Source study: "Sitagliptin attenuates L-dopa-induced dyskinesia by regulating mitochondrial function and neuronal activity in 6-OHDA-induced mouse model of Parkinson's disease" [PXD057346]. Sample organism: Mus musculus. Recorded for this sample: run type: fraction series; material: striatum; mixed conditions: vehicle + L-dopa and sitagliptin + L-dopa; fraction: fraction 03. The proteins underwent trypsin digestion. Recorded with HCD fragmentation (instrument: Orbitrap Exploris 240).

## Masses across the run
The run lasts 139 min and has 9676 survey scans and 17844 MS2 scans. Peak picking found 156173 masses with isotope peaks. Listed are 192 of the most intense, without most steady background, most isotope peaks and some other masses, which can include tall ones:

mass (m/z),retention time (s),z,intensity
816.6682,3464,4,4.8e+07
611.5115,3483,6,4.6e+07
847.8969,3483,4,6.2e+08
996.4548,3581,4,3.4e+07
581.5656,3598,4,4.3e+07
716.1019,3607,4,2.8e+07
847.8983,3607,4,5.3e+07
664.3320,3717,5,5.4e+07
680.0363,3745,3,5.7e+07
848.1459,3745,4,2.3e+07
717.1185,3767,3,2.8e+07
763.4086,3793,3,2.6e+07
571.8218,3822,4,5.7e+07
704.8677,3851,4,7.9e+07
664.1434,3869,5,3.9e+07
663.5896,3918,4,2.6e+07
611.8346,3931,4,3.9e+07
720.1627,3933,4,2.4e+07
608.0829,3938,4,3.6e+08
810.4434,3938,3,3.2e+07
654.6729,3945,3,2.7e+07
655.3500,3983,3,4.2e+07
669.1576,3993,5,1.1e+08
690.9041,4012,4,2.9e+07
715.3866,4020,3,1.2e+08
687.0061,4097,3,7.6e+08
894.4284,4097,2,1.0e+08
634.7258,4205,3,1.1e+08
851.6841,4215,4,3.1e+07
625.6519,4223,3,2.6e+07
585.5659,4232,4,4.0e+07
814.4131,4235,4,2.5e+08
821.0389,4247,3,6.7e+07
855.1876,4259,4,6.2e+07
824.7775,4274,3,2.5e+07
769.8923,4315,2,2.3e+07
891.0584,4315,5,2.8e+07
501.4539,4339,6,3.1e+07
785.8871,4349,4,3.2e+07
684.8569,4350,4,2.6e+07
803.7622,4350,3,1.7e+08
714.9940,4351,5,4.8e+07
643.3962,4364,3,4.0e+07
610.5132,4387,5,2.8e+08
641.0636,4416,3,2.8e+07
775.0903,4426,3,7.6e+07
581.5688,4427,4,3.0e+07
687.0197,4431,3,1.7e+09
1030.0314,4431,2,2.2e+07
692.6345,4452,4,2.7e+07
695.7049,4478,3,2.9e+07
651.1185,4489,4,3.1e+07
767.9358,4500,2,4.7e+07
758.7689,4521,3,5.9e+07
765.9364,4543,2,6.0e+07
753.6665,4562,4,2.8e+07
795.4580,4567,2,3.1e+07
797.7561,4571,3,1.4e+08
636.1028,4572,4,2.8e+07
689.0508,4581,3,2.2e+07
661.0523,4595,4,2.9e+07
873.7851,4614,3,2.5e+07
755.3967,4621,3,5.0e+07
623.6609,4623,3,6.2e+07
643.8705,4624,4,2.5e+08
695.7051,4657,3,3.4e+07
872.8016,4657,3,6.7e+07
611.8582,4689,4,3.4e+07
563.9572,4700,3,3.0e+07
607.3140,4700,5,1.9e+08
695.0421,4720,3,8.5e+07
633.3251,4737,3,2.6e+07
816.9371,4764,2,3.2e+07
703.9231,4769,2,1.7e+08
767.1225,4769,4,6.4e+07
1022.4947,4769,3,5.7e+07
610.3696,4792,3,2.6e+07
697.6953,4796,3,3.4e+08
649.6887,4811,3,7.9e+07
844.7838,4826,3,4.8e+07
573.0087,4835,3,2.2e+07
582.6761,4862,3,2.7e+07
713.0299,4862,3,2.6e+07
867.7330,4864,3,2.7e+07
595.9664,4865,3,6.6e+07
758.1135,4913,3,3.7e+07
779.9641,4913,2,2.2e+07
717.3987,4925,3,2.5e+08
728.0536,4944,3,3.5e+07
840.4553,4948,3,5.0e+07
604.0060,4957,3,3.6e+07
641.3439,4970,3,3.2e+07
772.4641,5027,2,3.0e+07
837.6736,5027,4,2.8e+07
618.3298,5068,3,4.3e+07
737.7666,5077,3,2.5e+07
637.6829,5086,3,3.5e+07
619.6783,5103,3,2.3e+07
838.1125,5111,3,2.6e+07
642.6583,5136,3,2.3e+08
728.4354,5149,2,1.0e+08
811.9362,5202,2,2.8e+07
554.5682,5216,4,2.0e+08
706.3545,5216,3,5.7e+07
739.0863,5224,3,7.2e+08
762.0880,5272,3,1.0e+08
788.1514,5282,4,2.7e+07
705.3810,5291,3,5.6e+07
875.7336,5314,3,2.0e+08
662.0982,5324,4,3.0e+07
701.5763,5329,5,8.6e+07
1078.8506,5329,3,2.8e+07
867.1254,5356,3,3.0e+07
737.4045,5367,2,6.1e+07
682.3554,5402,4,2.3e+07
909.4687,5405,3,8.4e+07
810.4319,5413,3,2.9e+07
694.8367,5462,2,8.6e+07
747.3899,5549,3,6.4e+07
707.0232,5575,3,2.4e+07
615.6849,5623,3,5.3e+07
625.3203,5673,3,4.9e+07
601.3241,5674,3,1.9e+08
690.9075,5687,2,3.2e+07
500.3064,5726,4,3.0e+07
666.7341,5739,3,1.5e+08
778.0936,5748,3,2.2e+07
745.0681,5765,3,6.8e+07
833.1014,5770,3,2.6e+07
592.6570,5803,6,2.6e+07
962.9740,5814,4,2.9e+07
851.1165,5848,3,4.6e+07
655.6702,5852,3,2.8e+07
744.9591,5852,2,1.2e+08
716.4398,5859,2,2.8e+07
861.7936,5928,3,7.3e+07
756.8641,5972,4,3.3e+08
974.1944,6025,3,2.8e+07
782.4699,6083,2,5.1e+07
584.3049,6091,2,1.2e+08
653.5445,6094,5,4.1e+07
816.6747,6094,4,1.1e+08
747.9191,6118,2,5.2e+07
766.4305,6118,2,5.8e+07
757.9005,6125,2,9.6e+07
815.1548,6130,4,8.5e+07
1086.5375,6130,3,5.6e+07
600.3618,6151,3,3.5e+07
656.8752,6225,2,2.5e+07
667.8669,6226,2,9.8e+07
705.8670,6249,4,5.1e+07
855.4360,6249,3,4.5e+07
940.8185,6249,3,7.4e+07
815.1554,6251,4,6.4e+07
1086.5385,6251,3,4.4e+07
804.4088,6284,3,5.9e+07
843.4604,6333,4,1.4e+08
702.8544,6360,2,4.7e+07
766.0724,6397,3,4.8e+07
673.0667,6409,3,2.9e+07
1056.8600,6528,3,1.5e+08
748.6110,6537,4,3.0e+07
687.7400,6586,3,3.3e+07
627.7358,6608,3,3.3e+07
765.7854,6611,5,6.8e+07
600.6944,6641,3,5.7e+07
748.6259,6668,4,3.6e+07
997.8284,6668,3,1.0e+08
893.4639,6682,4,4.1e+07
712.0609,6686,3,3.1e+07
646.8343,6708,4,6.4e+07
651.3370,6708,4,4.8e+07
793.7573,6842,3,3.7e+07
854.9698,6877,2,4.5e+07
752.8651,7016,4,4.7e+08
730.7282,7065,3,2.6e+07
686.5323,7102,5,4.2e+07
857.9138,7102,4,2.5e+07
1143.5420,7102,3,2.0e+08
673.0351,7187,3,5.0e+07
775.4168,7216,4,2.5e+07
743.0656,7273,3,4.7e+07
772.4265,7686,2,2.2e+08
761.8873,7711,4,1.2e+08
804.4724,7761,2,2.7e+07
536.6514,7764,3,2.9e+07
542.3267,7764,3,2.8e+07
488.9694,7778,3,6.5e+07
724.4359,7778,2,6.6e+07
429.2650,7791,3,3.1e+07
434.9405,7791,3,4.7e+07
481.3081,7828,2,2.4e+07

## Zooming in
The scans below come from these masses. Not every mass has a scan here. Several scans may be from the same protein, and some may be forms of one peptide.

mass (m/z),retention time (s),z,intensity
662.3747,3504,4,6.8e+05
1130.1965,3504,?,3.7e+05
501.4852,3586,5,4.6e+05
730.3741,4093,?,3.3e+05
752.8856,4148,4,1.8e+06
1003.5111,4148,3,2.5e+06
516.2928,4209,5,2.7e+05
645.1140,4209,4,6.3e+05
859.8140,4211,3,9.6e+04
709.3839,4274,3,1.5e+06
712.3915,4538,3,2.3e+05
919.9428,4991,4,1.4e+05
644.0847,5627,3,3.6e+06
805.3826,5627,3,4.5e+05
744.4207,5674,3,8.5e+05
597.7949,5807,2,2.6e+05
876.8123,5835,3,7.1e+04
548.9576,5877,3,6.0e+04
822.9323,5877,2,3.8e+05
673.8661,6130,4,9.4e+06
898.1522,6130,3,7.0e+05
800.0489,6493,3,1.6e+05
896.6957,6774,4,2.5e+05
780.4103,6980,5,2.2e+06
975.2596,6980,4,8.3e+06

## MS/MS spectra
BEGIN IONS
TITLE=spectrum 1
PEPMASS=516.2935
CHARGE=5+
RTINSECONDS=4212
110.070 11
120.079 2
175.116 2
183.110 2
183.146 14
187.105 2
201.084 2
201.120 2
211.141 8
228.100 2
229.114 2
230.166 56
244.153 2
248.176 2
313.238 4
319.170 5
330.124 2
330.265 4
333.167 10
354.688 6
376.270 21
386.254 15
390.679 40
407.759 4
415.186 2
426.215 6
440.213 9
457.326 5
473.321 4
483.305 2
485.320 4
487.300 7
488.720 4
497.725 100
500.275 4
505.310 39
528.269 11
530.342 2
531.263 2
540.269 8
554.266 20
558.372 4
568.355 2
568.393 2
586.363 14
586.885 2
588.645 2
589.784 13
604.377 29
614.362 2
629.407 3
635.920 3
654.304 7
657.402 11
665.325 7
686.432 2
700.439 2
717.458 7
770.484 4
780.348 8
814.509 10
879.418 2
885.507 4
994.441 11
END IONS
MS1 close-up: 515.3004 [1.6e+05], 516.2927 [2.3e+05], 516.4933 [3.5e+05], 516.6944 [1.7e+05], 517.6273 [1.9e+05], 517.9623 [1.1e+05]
Interpretation: (ac)-SRELHDVDLAEVK(tmt)PLVEK(tmt)
How sure: firm, 99%
Protein: Protein NDRG1 (Ndrg1, Q62433)
Fragment annotation: b8(2+) (497.73); cleaved tag (230.17); b6(2+) (390.68); y2 (505.31); y3 (604.38); y1 (376.27); b9(2+) (554.27); int PL-CO (183.15); y3-H2O (586.36); b10(2+) (589.78); b4 (528.27); int AEVK(tmt) (657.40); b8 (994.44); Imm-H (110.07); y5 (814.51); b5(2+) (333.17); b7(2+) (440.21); int PL (211.14); b6 (780.35); y4 (717.46); b5 (665.33); y2-H2O (487.30); b11(2+) (654.30); int VK(tmt) (457.33); b8-H2O(2+) (488.72); y5(2+) (407.76); a4 (500.28); y7(2+) (635.92); int AE (201.08); b3 (415.19); b13(3+) (588.65); int K(tmt)PL (568.39); int DVD (330.12); int DL-CO (201.12); y8(2+) (700.44); b7 (879.42); int DL (229.11); y2-H2O(2+) (244.15)

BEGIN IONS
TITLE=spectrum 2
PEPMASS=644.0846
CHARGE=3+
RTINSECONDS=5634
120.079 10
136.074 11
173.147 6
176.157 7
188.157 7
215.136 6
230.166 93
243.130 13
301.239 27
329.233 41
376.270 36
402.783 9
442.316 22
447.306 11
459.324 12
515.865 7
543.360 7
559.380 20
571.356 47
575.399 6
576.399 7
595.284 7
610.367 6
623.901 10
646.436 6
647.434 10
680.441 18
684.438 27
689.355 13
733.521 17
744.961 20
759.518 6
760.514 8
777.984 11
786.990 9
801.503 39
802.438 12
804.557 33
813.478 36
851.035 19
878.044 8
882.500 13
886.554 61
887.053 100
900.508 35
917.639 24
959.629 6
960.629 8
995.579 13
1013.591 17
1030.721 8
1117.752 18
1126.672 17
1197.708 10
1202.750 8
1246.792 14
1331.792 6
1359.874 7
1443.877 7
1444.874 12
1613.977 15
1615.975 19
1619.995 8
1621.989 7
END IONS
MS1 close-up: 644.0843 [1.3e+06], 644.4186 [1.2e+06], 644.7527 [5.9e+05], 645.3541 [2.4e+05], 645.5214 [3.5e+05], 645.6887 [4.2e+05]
Interpretation: (tmt)-VLELESLLAK(tmt)K(tmt)
How sure: good, 90%
Protein: Hamartin (Tsc1, Q9EP53)
Fragment annotation: cleaved tag (230.17); b3 (571.36); b1 (329.23); y10(2+) (801.50); b5 (813.48); y1 (376.27); b6 (900.51); y3 (804.56); a1 (301.24); b4 (684.44); y4 (917.64); b2 (442.32); y6(2+) (559.38); y9(2+) (744.96); y8(2+) (680.44); y6 (1117.75); y2 (733.52); b8 (1126.67); b7 (1013.59); y7 (1246.79); int LE (243.13); b6-H2O (882.50); b7-H2O (995.58); y4(2+) (459.32); b10(2+) (777.98); b9 (1197.71); y7(2+) (623.90); y3(2+) (402.78); y5 (1030.72); y8 (1359.87); a3 (543.36); y5(2+) (515.87); int LE-CO (215.14)

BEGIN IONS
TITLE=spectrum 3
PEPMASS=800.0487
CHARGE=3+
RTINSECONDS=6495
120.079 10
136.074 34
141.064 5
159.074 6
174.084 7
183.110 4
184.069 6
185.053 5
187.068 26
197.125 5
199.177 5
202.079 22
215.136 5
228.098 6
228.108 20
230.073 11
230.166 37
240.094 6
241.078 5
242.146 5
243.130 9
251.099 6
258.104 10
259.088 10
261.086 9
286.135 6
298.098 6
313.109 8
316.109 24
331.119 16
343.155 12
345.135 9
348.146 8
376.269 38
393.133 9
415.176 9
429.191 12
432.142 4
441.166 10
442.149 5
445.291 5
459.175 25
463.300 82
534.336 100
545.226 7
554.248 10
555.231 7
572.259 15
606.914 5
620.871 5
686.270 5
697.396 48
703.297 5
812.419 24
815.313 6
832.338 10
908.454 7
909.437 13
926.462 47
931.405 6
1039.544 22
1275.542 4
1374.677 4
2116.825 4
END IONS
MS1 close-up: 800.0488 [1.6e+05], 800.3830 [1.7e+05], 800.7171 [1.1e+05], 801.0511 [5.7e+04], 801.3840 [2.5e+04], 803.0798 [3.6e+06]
Interpretation: NSEQIMEVGEELINDYASK(tmt)
How sure: firm, 99%
Protein: ER membrane protein complex subunit 2 (Emc2, Q9CRD2)
Fragment annotation: y3 (534.34); y2 (463.30); y4 (697.40); y6 (926.46); y1 (376.27); cleaved tag (230.17); Imm-Y (136.07); int GE (187.07); b4 (459.18); int GEE (316.11); y5 (812.42); b2 (202.08); y7 (1039.54); b3 (331.12); b5 (572.26); y6-NH3 (909.44); int IND (343.16); int GEEL (429.19); int ND (230.07); int EQ (258.10); b5-H2O (554.25); int EE (259.09); b7 (832.34); b4-H2O (441.17); int EL (243.13); int ME (261.09); int SEQ (345.14); int NDY (393.13); int EVGE (415.18); b3-H2O (313.11); y6-H2O (908.45); a2 (174.08); b5-NH3 (555.23); b2-H2O (184.07); int EVG (286.14); b7-NH3 (815.31); b8 (931.41); int EQ-H2O (240.09); int GEE-H2O (298.10); int AS (159.07); int QI (242.15); int AS-H2O (141.06); b4-NH3 (442.15); int EL-CO (215.14); b6 (703.30); b2-NH3 (185.05); y2-H2O (445.29); int EE-H2O (241.08); b6-NH3 (686.27)

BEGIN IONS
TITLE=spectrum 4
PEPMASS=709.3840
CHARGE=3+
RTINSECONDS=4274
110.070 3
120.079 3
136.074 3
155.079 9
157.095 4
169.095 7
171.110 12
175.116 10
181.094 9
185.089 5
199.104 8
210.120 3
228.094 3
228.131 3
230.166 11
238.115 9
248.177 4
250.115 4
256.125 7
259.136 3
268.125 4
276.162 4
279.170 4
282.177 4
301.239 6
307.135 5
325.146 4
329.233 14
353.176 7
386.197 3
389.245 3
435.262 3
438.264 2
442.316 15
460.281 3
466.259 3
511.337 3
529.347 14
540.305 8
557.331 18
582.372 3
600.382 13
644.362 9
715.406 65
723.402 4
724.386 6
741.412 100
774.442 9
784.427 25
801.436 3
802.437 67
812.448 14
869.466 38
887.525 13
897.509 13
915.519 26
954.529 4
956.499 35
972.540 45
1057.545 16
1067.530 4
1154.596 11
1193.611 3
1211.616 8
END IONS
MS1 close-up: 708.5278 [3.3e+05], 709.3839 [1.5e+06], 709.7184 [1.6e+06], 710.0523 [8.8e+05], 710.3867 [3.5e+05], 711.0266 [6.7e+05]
Interpretation: (tmt)-VLSADSLGPTSGAPSPAITR
How sure: firm, 99%
Protein: Proline rich 36 (Prr36, E9PV26)
Fragment annotation: y7 (741.41); b6 (802.44); b5 (715.41); b8 (972.54); y9 (869.47); y10 (956.50); b7 (915.52); b6-H2O (784.43); y5 (557.33); y11 (1057.55); b2 (442.32); b1 (329.23); y8 (812.45); b3 (529.35); b7-H2O (897.51); a7 (887.53); b4 (600.38); int LG (171.11); cleaved tag (230.17); y12 (1154.60); y1 (175.12); y6 (644.36); int GP (155.08); a6 (774.44); int PT-H2O (181.09); int GPT-H2O (238.12); y13 (1211.62); y5-NH3 (540.31); int PT (199.10); int GPT (256.13); int AP (169.10); int APSP (353.18); a1 (301.24); y7-NH3 (724.39); int PS (185.09); int PS-CO (157.10); y2 (276.16); y5(2+) (279.17); y7-H2O (723.40); b8-H2O (954.53); int PAI (282.18); int PSPAI (466.26); y4 (460.28); b4-H2O (582.37); y2-NH3 (259.14); b3-H2O (511.34); y3 (389.25); y13-H2O (1193.61)

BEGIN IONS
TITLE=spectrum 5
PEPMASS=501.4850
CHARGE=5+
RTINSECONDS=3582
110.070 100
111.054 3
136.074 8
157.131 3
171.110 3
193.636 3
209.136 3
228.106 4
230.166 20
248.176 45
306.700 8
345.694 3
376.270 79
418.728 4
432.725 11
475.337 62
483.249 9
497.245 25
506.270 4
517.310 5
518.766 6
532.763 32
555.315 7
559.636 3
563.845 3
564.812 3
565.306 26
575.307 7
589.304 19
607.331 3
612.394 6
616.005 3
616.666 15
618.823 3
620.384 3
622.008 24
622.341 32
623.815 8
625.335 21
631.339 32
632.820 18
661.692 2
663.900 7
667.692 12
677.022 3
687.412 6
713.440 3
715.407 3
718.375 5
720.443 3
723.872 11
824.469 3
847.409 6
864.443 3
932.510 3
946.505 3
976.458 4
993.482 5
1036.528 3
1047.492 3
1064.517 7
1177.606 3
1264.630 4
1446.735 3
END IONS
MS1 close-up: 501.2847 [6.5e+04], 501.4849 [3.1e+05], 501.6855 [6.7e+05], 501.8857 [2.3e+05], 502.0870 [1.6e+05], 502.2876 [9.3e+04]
Interpretation: no confident match

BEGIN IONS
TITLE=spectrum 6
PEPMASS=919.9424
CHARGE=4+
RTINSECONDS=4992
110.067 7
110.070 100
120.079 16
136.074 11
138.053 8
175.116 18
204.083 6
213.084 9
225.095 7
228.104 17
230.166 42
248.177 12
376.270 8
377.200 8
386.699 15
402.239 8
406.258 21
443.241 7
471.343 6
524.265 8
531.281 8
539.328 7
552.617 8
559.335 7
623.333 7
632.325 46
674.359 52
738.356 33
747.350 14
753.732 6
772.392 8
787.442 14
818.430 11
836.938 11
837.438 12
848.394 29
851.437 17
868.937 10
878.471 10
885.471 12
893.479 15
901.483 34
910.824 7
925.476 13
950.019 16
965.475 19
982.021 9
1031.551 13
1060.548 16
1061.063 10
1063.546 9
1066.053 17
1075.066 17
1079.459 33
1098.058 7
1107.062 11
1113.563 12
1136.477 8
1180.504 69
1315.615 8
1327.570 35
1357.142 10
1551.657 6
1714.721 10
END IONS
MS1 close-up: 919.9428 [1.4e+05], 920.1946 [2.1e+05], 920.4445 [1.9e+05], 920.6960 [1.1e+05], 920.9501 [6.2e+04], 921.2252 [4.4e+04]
Interpretation: (tmt)-M(ox)FVDLNPDSDK(tmt)IIYSHFTC(cam)ATDTENIR
How sure: firm, 99%
Protein: Guanine nucleotide-binding protein G(q) subunit alpha (Gnaq, P21279) (or a close relative)
Fragment annotation: Imm-H (110.07); y10 (1180.50); b4-CH4SO (674.36); y5 (632.33); cleaved tag (230.17); y11 (1327.57); b6-CH4SO (901.48); b4 (738.36); y9 (1079.46); y7 (848.39); b6 (965.48); y1 (175.12); b5 (851.44); Imm-F (120.08); y6 (747.35); b5-CH4SO (787.44); b12(2+) (925.48); b8-CH4SO (1113.56); int PDSDK(tmt)I (885.47); b15(2+) (1107.06); Imm-Y (136.07); b11(2+) (868.94); y14 (1714.72); b14(2+) (1063.55); b13(2+) (982.02); int PD (213.08); b10-CH4SO (1315.62); int PDSDK(tmt) (772.39); b1 (377.20); b2 (524.27); y4 (531.28); y3 (402.24); b15-H2O(2+) (1098.06); int SH (225.10); b3 (623.33); b3-CH4SO (559.34); y13 (1551.66); int K(tmt)I (471.34)

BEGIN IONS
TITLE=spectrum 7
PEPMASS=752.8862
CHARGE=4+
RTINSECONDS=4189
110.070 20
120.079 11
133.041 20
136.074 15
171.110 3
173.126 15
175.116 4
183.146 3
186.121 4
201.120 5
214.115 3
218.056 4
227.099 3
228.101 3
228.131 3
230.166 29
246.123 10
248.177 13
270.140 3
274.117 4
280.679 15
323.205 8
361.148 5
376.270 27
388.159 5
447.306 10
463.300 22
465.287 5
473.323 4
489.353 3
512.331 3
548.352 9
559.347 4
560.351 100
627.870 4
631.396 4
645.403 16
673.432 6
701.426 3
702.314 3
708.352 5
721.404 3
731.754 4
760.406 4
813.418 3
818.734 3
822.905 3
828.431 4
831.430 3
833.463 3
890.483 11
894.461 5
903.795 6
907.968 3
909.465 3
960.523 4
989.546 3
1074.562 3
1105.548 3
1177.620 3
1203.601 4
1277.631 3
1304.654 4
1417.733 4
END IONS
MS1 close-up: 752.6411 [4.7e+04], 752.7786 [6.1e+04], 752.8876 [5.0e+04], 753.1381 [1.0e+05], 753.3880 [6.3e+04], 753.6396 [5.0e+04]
Interpretation: TVC(cam)IEK(tmt)NETLGGTC(cam)LNVGC(cam)IPSK(tmt)
How sure: firm, 99%
Protein: Dihydrolipoyl dehydrogenase, mitochondrial (Dld, O08749)
Fragment annotation: y3 (560.35); cleaved tag (230.17); y1 (376.27); y2 (463.30); Imm-C(cam) (133.04); a2 (173.13); y3(2+) (280.68); y6 (890.48); int C(cam)I-CO (246.12); y4 (673.43); int C(cam)LN (388.16); b2 (201.12); b3 (361.15); y15-H2O(2+) (894.46); b8 (1203.60); b9 (1304.65); int GC(cam) (218.06); int C(cam)IEK(tmt) (760.41); b10 (1417.73); int C(cam)I (274.12); b6 (960.52); int NV-CO (186.12); int LG (171.11); int LN (228.13); y5 (833.46); y7 (989.55); int NV (214.12); b7 (1074.56)

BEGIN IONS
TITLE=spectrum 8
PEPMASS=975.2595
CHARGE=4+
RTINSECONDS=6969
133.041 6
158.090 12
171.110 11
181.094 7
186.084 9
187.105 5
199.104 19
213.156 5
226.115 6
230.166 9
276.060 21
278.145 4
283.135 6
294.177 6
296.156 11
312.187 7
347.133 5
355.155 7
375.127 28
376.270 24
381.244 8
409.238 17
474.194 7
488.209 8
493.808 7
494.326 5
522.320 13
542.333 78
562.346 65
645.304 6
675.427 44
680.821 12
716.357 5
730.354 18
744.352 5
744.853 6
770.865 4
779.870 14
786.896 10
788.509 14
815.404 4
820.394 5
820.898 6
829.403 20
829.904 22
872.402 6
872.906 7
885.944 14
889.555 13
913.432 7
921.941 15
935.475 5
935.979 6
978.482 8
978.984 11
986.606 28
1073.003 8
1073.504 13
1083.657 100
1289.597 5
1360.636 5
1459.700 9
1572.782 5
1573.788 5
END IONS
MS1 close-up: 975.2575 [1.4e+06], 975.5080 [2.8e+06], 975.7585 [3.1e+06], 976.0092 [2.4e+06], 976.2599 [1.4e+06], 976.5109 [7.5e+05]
Interpretation: NAPTPQEFK(tmt)EGEDAVIVC(cam)DVVSSLPPTIIWK(tmt)
How sure: good, 90%
Protein: Neural cell adhesion molecule 1 (Ncam1, P13595)
Fragment annotation: y7 (1083.66); y7(2+) (542.33); y2 (562.35); y3 (675.43); y6 (986.61); int VC(cam)D (375.13); y1 (376.27); int C(cam)D (276.06); int PT (199.10); int LPPT (409.24); b15(2+) (921.94); y4 (788.51); int PPTII (522.32); y5 (889.56); a2 (158.09); b16(2+) 13C (978.98); int PTP (296.16); int AV (171.11); cleaved tag (230.17); b2 (186.08); b16(2+) (978.48); int IVC(cam)D (488.21); int PT-H2O (181.09); b15-NH3(2+) (913.43); y6(2+) (493.81); int VC(cam)DV (474.19); int PQE (355.16); int PTI (312.19); b14(2+) 13C (872.91); Imm-C(cam) (133.04); b3 (283.14); int PQ (226.12); b14(2+) (872.40); int PTI-H2O (294.18); int VS (187.11); int VI (213.16); int PTP-H2O (278.15); b12-NH3(2+) (770.87)

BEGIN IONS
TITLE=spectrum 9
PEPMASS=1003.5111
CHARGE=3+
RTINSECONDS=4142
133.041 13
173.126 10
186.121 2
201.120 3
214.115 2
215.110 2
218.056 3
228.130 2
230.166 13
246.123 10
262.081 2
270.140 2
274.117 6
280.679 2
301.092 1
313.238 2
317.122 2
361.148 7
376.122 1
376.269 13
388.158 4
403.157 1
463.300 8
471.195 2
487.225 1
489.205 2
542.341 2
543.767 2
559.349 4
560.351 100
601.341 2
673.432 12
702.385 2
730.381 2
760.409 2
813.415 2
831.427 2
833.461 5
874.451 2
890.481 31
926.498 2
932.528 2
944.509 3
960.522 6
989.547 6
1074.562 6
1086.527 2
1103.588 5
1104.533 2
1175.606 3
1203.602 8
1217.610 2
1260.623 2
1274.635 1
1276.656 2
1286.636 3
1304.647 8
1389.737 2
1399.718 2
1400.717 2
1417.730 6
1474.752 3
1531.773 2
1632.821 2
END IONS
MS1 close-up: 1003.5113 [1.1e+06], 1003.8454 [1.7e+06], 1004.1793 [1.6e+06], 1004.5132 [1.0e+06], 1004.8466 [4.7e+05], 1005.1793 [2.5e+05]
The same neutral mass as scan 7, in a different charge state. Recurring here: scan 7's y1, y2, y3, y3(2+), y4, y5, y6 and y7.
Interpretation: TVC(cam)IEK(tmt)NETLGGTC(cam)LNVGC(cam)IPSK(tmt)
How sure: firm, 99%
Protein: Dihydrolipoyl dehydrogenase, mitochondrial (Dld, O08749)
Fragment annotation: y3 (560.35); y6 (890.48); y1 (376.27); cleaved tag (230.17); Imm-C(cam) (133.04); y4 (673.43); a2 (173.13); int C(cam)I-CO (246.12); b8 (1203.60); y2 (463.30); b9 (1304.65); b3 (361.15); y7 (989.55); b10 (1417.73); b6 (960.52); int C(cam)I (274.12); b7 (1074.56); y5 (833.46); y8 (1103.59); int C(cam)LN (388.16); b2 (201.12); b11 (1474.75); a8 (1175.61); int GC(cam) (218.06); b9-H2O (1286.64); y3-H2O (542.34); a9 (1276.66); int NV (214.12); int VGC(cam) (317.12); int C(cam)IEK(tmt) (760.41); a10 (1389.74); int TC(cam) (262.08); b12 (1531.77); int K(tmt)NET (702.39); int EK(tmt)NE (730.38); int NV-CO (186.12); y3(2+) (280.68); a6 (932.53); int TC(cam)LN (489.21); b10-NH3 (1400.72); b10-H2O (1399.72); int EK(tmt)N (601.34); int LN (228.13); b13 (1632.82); int C(cam)IE (403.16); int C(cam)LNV (487.23); int GGTC(cam) (376.12)

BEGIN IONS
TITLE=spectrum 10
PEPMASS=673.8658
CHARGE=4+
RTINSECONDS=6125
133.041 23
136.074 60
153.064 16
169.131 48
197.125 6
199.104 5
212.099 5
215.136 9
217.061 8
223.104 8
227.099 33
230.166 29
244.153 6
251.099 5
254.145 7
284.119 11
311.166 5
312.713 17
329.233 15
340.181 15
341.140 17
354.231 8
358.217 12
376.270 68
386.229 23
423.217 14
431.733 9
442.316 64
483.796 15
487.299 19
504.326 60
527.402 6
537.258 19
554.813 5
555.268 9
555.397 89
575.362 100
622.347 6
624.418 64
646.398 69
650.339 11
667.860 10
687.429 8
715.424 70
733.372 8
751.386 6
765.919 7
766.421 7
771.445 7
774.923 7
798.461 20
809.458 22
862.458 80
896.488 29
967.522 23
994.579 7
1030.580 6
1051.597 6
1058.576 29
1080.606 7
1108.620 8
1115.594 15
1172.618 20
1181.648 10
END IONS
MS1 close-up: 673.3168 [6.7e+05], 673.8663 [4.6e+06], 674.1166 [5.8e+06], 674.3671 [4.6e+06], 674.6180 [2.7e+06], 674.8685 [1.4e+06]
Interpretation: (tmt)-VLIC(cam)M(ox)PVGGPELTLASYAAQK(tmt)
How sure: firm, 99%
Protein: Phosphatase and actin regulator 1 (Phactr1, Q2M3X8)
Fragment annotation: y3 (575.36); b3 (555.40); b5 (862.46); b4 (715.42); y4 (646.40); y1 (376.27); b2 (442.32); y2 (504.33); Imm-Y (136.07); int PV-CO (169.13); int PE (227.10); y6 (896.49); b7 (1058.58); cleaved tag (230.17); Imm-C(cam) (133.04); y7 (967.52); y5 (809.46); b9 (1172.62); b5-CH4SO (798.46); y2-NH3 (487.30); int PVGGPE (537.26); int GGPE (341.14); b1 (329.23); int PEL (340.18); b8 (1115.59); int GPE (284.12); y9 (1181.65); int LT (215.14); int SY-CO (223.10); a4 (687.43); b9-CH4SO (1108.62); y8 (1080.61); int PVG (254.15); b7-CH4SO (994.58); int PV (197.13); a7 (1030.58); a3 (527.40); y2-NH3(2+) (244.15); b8-CH4SO (1051.60); int SY (251.10); int GGP (212.10); int PVGG (311.17); int PE-CO (199.10)

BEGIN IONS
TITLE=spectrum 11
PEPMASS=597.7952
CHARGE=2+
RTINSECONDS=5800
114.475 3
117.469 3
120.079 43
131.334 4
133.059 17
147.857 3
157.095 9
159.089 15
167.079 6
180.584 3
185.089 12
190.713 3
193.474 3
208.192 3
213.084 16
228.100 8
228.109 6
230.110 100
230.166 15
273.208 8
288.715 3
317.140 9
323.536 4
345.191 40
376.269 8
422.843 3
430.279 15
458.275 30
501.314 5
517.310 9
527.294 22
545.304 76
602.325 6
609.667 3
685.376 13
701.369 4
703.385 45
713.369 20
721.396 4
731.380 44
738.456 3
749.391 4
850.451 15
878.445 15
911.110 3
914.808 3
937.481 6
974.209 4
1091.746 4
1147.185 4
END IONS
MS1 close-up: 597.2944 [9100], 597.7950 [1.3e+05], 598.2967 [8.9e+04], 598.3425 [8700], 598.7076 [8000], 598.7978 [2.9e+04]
Interpretation: (tmt)-DISWFSPN
How sure: firm, 99%
Protein: Neural cell adhesion molecule 1 (Ncam1, P13595)
Fragment annotation: y2 (230.11); b3 (545.30); a4 (703.39); b4 (731.38); Imm-F (120.08); b1 (345.19); b2 (458.28); b3-H2O (527.29); b4-H2O (713.37); y1 (133.06); y2-NH3 (213.08); Imm-W (159.09); a2 (430.28); cleaved tag (230.17); a5 (850.45); b5 (878.45); int SP (185.09); y3 (317.14); a3 (517.31); int SP-CO (157.10); int SP-H2O (167.08)

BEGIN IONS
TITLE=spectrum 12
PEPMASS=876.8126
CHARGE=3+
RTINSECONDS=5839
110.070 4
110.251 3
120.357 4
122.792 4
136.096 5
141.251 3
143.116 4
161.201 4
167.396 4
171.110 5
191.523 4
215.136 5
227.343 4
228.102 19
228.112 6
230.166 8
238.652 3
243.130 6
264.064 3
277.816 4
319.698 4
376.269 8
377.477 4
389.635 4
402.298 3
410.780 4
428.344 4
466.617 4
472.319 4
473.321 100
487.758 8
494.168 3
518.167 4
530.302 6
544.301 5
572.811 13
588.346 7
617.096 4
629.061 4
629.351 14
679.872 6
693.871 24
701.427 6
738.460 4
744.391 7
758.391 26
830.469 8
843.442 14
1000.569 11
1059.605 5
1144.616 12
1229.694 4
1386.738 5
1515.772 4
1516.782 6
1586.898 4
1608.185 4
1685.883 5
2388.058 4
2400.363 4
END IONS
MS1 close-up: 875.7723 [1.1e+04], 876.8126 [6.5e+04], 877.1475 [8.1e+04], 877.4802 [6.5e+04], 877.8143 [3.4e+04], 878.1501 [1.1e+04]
Interpretation: (tmt)-RPFTQN(deam)LGLEELGIELDPK(tmt)
How sure: fair, 75%
Runners-up: (tmt)-RPFTQ(deam)NLGLEELGIELDPK(tmt) (speculative, 20%)
Localization is not certain.
Protein: Dihydrolipoyl dehydrogenase, mitochondrial (Dld, O08749)
Fragment annotation under the best match: y2 (473.32); b11(2+) (758.39); b10(2+) (693.87); b9(2+) (629.35); b13(2+) (843.44); b8(2+) (572.81); b8 (1144.62); y7 (1000.57); b6(2+) (487.76); y5 (830.47); y1 (376.27); cleaved tag (230.17); y3 (588.35); b11 13C (1516.78); y4 (701.43); int LE (243.13); int LG (171.11); b7(2+) (544.30); b10 (1386.74); int LE-CO (215.14); b13 (1685.88); b11 (1515.77); int LG-CO (143.12)

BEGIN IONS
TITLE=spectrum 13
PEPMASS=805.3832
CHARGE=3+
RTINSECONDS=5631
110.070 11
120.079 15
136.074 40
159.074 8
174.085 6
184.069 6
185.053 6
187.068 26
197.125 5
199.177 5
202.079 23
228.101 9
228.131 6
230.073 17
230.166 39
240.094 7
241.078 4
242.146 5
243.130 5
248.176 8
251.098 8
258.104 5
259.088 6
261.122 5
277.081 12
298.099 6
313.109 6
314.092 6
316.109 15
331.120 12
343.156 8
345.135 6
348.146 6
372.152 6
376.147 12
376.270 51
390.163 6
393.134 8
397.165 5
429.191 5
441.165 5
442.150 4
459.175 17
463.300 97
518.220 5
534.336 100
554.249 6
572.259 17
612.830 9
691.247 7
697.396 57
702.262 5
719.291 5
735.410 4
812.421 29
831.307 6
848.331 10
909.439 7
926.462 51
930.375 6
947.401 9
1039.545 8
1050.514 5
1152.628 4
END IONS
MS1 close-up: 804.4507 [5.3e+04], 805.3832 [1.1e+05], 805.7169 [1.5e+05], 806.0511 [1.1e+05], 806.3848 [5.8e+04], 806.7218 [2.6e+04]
Relative to scan 3, this peptide measures about 16.00 Da heavier. The peaks in common include that scan's b5, y1, y2, y3, y4, y5, y6 and y7. Moved by the same mass: scan 3's b6 to 719.29, b7 to 848.33, b8 to 947.40.
Interpretation: NSEQIM(ox)EVGEELINDYASK(tmt)
How sure: firm, 99%
Protein: ER membrane protein complex subunit 2 (Emc2, Q9CRD2)
Fragment annotation: y3 (534.34); y2 (463.30); y4 (697.40); y1 (376.27); y6 (926.46); Imm-Y (136.07); cleaved tag (230.17); y5 (812.42); int GE (187.07); b2 (202.08); int ND (230.07); b5 (572.26); b4 (459.18); int GEE (316.11); b3 (331.12); int M(ox)E (277.08); int M(ox)EV (376.15); b7 (848.33); b8 (947.40); int IND (343.16); y7 (1039.55); int NDY (393.13); int AS (159.07); y6-NH3 (909.44); int EQ-H2O (240.09); int SEQ (345.14); a2 (174.09); b3-H2O (313.11); int IM(ox)E-H2O (372.15); int GEE-H2O (298.10); int IM(ox)E (390.16); b2-H2O (184.07); b2-NH3 (185.05); int IN (228.13); b8-NH3 (930.38); int EE (259.09); b3-NH3 (314.09); b5-H2O (554.25); b7-NH3 (831.31); b6 (719.29); int EQ (258.10); int EQIM(ox) (518.22); int IM(ox) (261.12); int GEEL (429.19); b4-H2O (441.17); int QI (242.15); int EL (243.13); b6-NH3 (702.26); b4-NH3 (442.15); int EE-H2O (241.08); y8 (1152.63)

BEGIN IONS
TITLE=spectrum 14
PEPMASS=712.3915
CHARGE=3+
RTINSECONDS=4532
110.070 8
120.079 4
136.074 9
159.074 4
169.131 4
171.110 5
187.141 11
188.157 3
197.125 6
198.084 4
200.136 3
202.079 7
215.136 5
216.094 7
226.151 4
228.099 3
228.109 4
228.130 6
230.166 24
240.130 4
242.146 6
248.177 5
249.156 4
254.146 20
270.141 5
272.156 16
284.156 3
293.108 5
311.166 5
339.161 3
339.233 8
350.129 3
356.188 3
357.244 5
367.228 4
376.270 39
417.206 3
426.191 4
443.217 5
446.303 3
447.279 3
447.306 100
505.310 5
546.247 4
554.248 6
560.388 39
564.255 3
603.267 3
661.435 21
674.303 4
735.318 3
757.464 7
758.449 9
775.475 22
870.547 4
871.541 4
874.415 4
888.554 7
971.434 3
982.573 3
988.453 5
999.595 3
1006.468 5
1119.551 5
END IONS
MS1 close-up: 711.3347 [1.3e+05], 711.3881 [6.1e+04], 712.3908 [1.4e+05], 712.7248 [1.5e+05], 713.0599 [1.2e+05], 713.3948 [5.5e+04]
Interpretation: IGTIYEGASNIQLNTIAK(tmt)
How sure: firm, 99%
Protein: Short/branched chain specific acyl-CoA dehydrogenase, mitochondrial (Acadsb, Q9DBL1)
Fragment annotation: y2 (447.31); y1 (376.27); y3 (560.39); cleaved tag (230.17); y5 (775.48); y4 (661.44); b3-H2O (254.15); b3 (272.16); int TI-CO (187.14); y5-NH3 (758.45); Imm-Y (136.07); y5-H2O (757.46); y6 (888.55); int SN (202.08); int NT (216.09); int IQ (242.15); int NI (228.13); int TI-H2O (197.13); b2 (171.11); int SNIQ (443.22); int YE (293.11); b11 (1119.55); b10 (1006.47); b10-H2O (988.45); int TI (215.14); b4-H2O (367.23); b9-H2O (874.42); int NT-H2O (198.08); y6-H2O (870.55); int GT (159.07); y7-NH3 (999.60); int YEG (350.13); int NI-CO (200.14); int NIQ (356.19)

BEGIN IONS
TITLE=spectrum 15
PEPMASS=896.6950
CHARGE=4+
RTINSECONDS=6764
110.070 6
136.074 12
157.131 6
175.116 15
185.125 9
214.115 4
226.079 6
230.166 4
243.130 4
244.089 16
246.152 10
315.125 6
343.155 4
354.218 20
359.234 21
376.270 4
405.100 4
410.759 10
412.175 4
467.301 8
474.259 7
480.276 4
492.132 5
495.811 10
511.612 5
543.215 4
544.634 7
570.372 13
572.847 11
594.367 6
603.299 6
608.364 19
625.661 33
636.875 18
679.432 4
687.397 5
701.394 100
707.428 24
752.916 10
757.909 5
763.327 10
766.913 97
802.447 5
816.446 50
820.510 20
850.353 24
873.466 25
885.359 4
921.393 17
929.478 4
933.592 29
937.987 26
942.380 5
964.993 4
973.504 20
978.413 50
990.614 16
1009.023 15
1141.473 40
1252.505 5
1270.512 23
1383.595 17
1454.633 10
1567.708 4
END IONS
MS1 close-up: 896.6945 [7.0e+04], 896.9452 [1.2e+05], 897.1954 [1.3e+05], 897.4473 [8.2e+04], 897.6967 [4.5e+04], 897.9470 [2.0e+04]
Interpretation: (tmt)-VLGAHILGPGAGEMVNEAALALEYGASC(cam)EDIAR
How sure: firm, 99%
Protein: Dihydrolipoyl dehydrogenase, mitochondrial (Dld, O08749)
Fragment annotation: b13(2+) (701.39); b14(2+) (766.91); y9 (978.41); b15(2+) (816.45); y10 (1141.47); b7 (933.59); b17(2+) (937.99); b16(2+) (873.47); y7 (850.35); b5 (707.43); y11 (1270.51); y3 (359.23); b5(2+) (354.22); b6 (820.51); b18(2+) (973.50); b11(2+) (608.36); b12(2+) (636.88); y12 (1383.60); y8 (921.39); b8 (990.61); int NE (244.09); b19(2+) (1009.02); y1 (175.12); b4 (570.37); Imm-Y (136.07); b10(2+) (572.85); y13 (1454.63); y6 (763.33); b6(2+) (410.76); y2 (246.15); b8(2+) (495.81); int AL (185.13); b7(2+) (467.30); y4 (474.26); y5 (603.30); Imm-H (110.07); int NE-H2O (226.08); int AL-CO (157.13); int NEA (315.13); b14-H2O(2+) (757.91); int SC(cam)ED (492.13); y11-H2O (1252.51); int VNE (343.16); int LE (243.13); int VN (214.12); b18-NH3(2+) (964.99); a5 (679.43); int PGAGE (412.18); int PGAGEM (543.22); cleaved tag (230.17); y14 (1567.71); int C(cam)ED (405.10); b17-NH3(2+) (929.48)

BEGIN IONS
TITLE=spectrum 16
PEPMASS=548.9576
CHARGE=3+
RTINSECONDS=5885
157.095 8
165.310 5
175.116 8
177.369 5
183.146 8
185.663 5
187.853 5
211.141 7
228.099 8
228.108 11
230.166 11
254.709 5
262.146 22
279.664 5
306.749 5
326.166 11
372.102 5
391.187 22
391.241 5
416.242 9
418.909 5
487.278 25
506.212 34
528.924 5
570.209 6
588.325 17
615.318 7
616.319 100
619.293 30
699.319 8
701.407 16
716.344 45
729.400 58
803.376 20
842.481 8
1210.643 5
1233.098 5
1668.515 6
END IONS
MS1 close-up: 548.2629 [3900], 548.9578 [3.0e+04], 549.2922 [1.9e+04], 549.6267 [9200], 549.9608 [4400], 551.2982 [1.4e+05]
Interpretation: (tmt)-WAELLSPLDESR
How sure: firm, 99%
Protein: Proline rich 36 (Prr36, E9PV26)
Fragment annotation: b3 (616.32); b4 (729.40); y6 (716.34); y4 (506.21); y5 (619.29); b2 (487.28); y3 (391.19); y2 (262.15); y7 (803.38); a3 (588.33); a4 (701.41); cleaved tag (230.17); int PLD (326.17); b1 (416.24); y1 (175.12); int PL-CO (183.15); y6-NH3 (699.32); b5 (842.48); int PL (211.14)

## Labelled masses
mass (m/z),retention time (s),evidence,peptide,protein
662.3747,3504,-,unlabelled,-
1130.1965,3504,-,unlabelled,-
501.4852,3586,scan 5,unlabelled,-
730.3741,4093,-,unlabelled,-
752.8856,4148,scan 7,TVC(cam)IEK(tmt)NETLGGTC(cam)LNVGC(cam)IPSK(tmt),Dld
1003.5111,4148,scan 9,TVC(cam)IEK(tmt)NETLGGTC(cam)LNVGC(cam)IPSK(tmt),Dld
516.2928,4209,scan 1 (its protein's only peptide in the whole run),(ac)-SRELHDVDLAEVK(tmt)PLVEK(tmt),Ndrg1 (rests on one peptide)
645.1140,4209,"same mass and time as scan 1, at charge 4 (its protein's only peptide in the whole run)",(ac)-SRELHDVDLAEVK(tmt)PLVEK(tmt),Ndrg1 (rests on one peptide)
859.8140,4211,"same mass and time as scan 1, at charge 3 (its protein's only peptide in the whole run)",(ac)-SRELHDVDLAEVK(tmt)PLVEK(tmt),Ndrg1 (rests on one peptide)
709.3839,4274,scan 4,(tmt)-VLSADSLGPTSGAPSPAITR,Prr36
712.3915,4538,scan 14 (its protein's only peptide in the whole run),IGTIYEGASNIQLNTIAK(tmt),Acadsb (rests on one peptide)
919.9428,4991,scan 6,(tmt)-M(ox)FVDLNPDSDK(tmt)IIYSHFTC(cam)ATDTENIR,Gnaq (or a close relative)
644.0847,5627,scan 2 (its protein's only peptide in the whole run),(tmt)-VLELESLLAK(tmt)K(tmt),Tsc1 (rests on one peptide)
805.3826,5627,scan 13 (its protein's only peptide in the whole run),NSEQIM(ox)EVGEELINDYASK(tmt),Emc2 (rests on one peptide)
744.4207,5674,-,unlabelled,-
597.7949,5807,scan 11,(tmt)-DISWFSPN,Ncam1
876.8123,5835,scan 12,(tmt)-RPFTQN(deam)LGLEELGIELDPK(tmt) (site uncertain),Dld
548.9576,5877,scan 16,(tmt)-WAELLSPLDESR,Prr36
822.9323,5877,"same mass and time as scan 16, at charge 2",(tmt)-WAELLSPLDESR,Prr36
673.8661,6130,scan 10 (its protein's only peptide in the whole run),(tmt)-VLIC(cam)M(ox)PVGGPELTLASYAAQK(tmt),Phactr1 (rests on one peptide)
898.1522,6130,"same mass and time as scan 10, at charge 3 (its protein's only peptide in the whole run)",(tmt)-VLIC(cam)M(ox)PVGGPELTLASYAAQK(tmt),Phactr1 (rests on one peptide)
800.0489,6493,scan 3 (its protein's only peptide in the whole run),NSEQIMEVGEELINDYASK(tmt),Emc2 (rests on one peptide)
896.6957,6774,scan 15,(tmt)-VLGAHILGPGAGEMVNEAALALEYGASC(cam)EDIAR,Dld
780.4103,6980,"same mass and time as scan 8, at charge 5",NAPTPQEFK(tmt)EGEDAVIVC(cam)DVVSSLPPTIIWK(tmt),Ncam1
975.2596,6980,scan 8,NAPTPQEFK(tmt)EGEDAVIVC(cam)DVVSSLPPTIIWK(tmt),Ncam1

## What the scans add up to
- Scans 4 and 16: 2 peptides of Proline rich 36 (Prr36, E9PV26). These scans cover residues 195-214 and 1057-1068 of its 1098 residues.
- Scans 7, 9, 12 and 15: 3 peptides of Dihydrolipoyl dehydrogenase, mitochondrial (Dld, O08749). These scans cover residues 67-89, 316-334 and 450-482 of its 509 residues.
- Scans 8 and 11: 2 peptides of Neural cell adhesion molecule 1 (Ncam1, P13595). These scans cover residues 51-58 and 122-152 of its 1115 residues.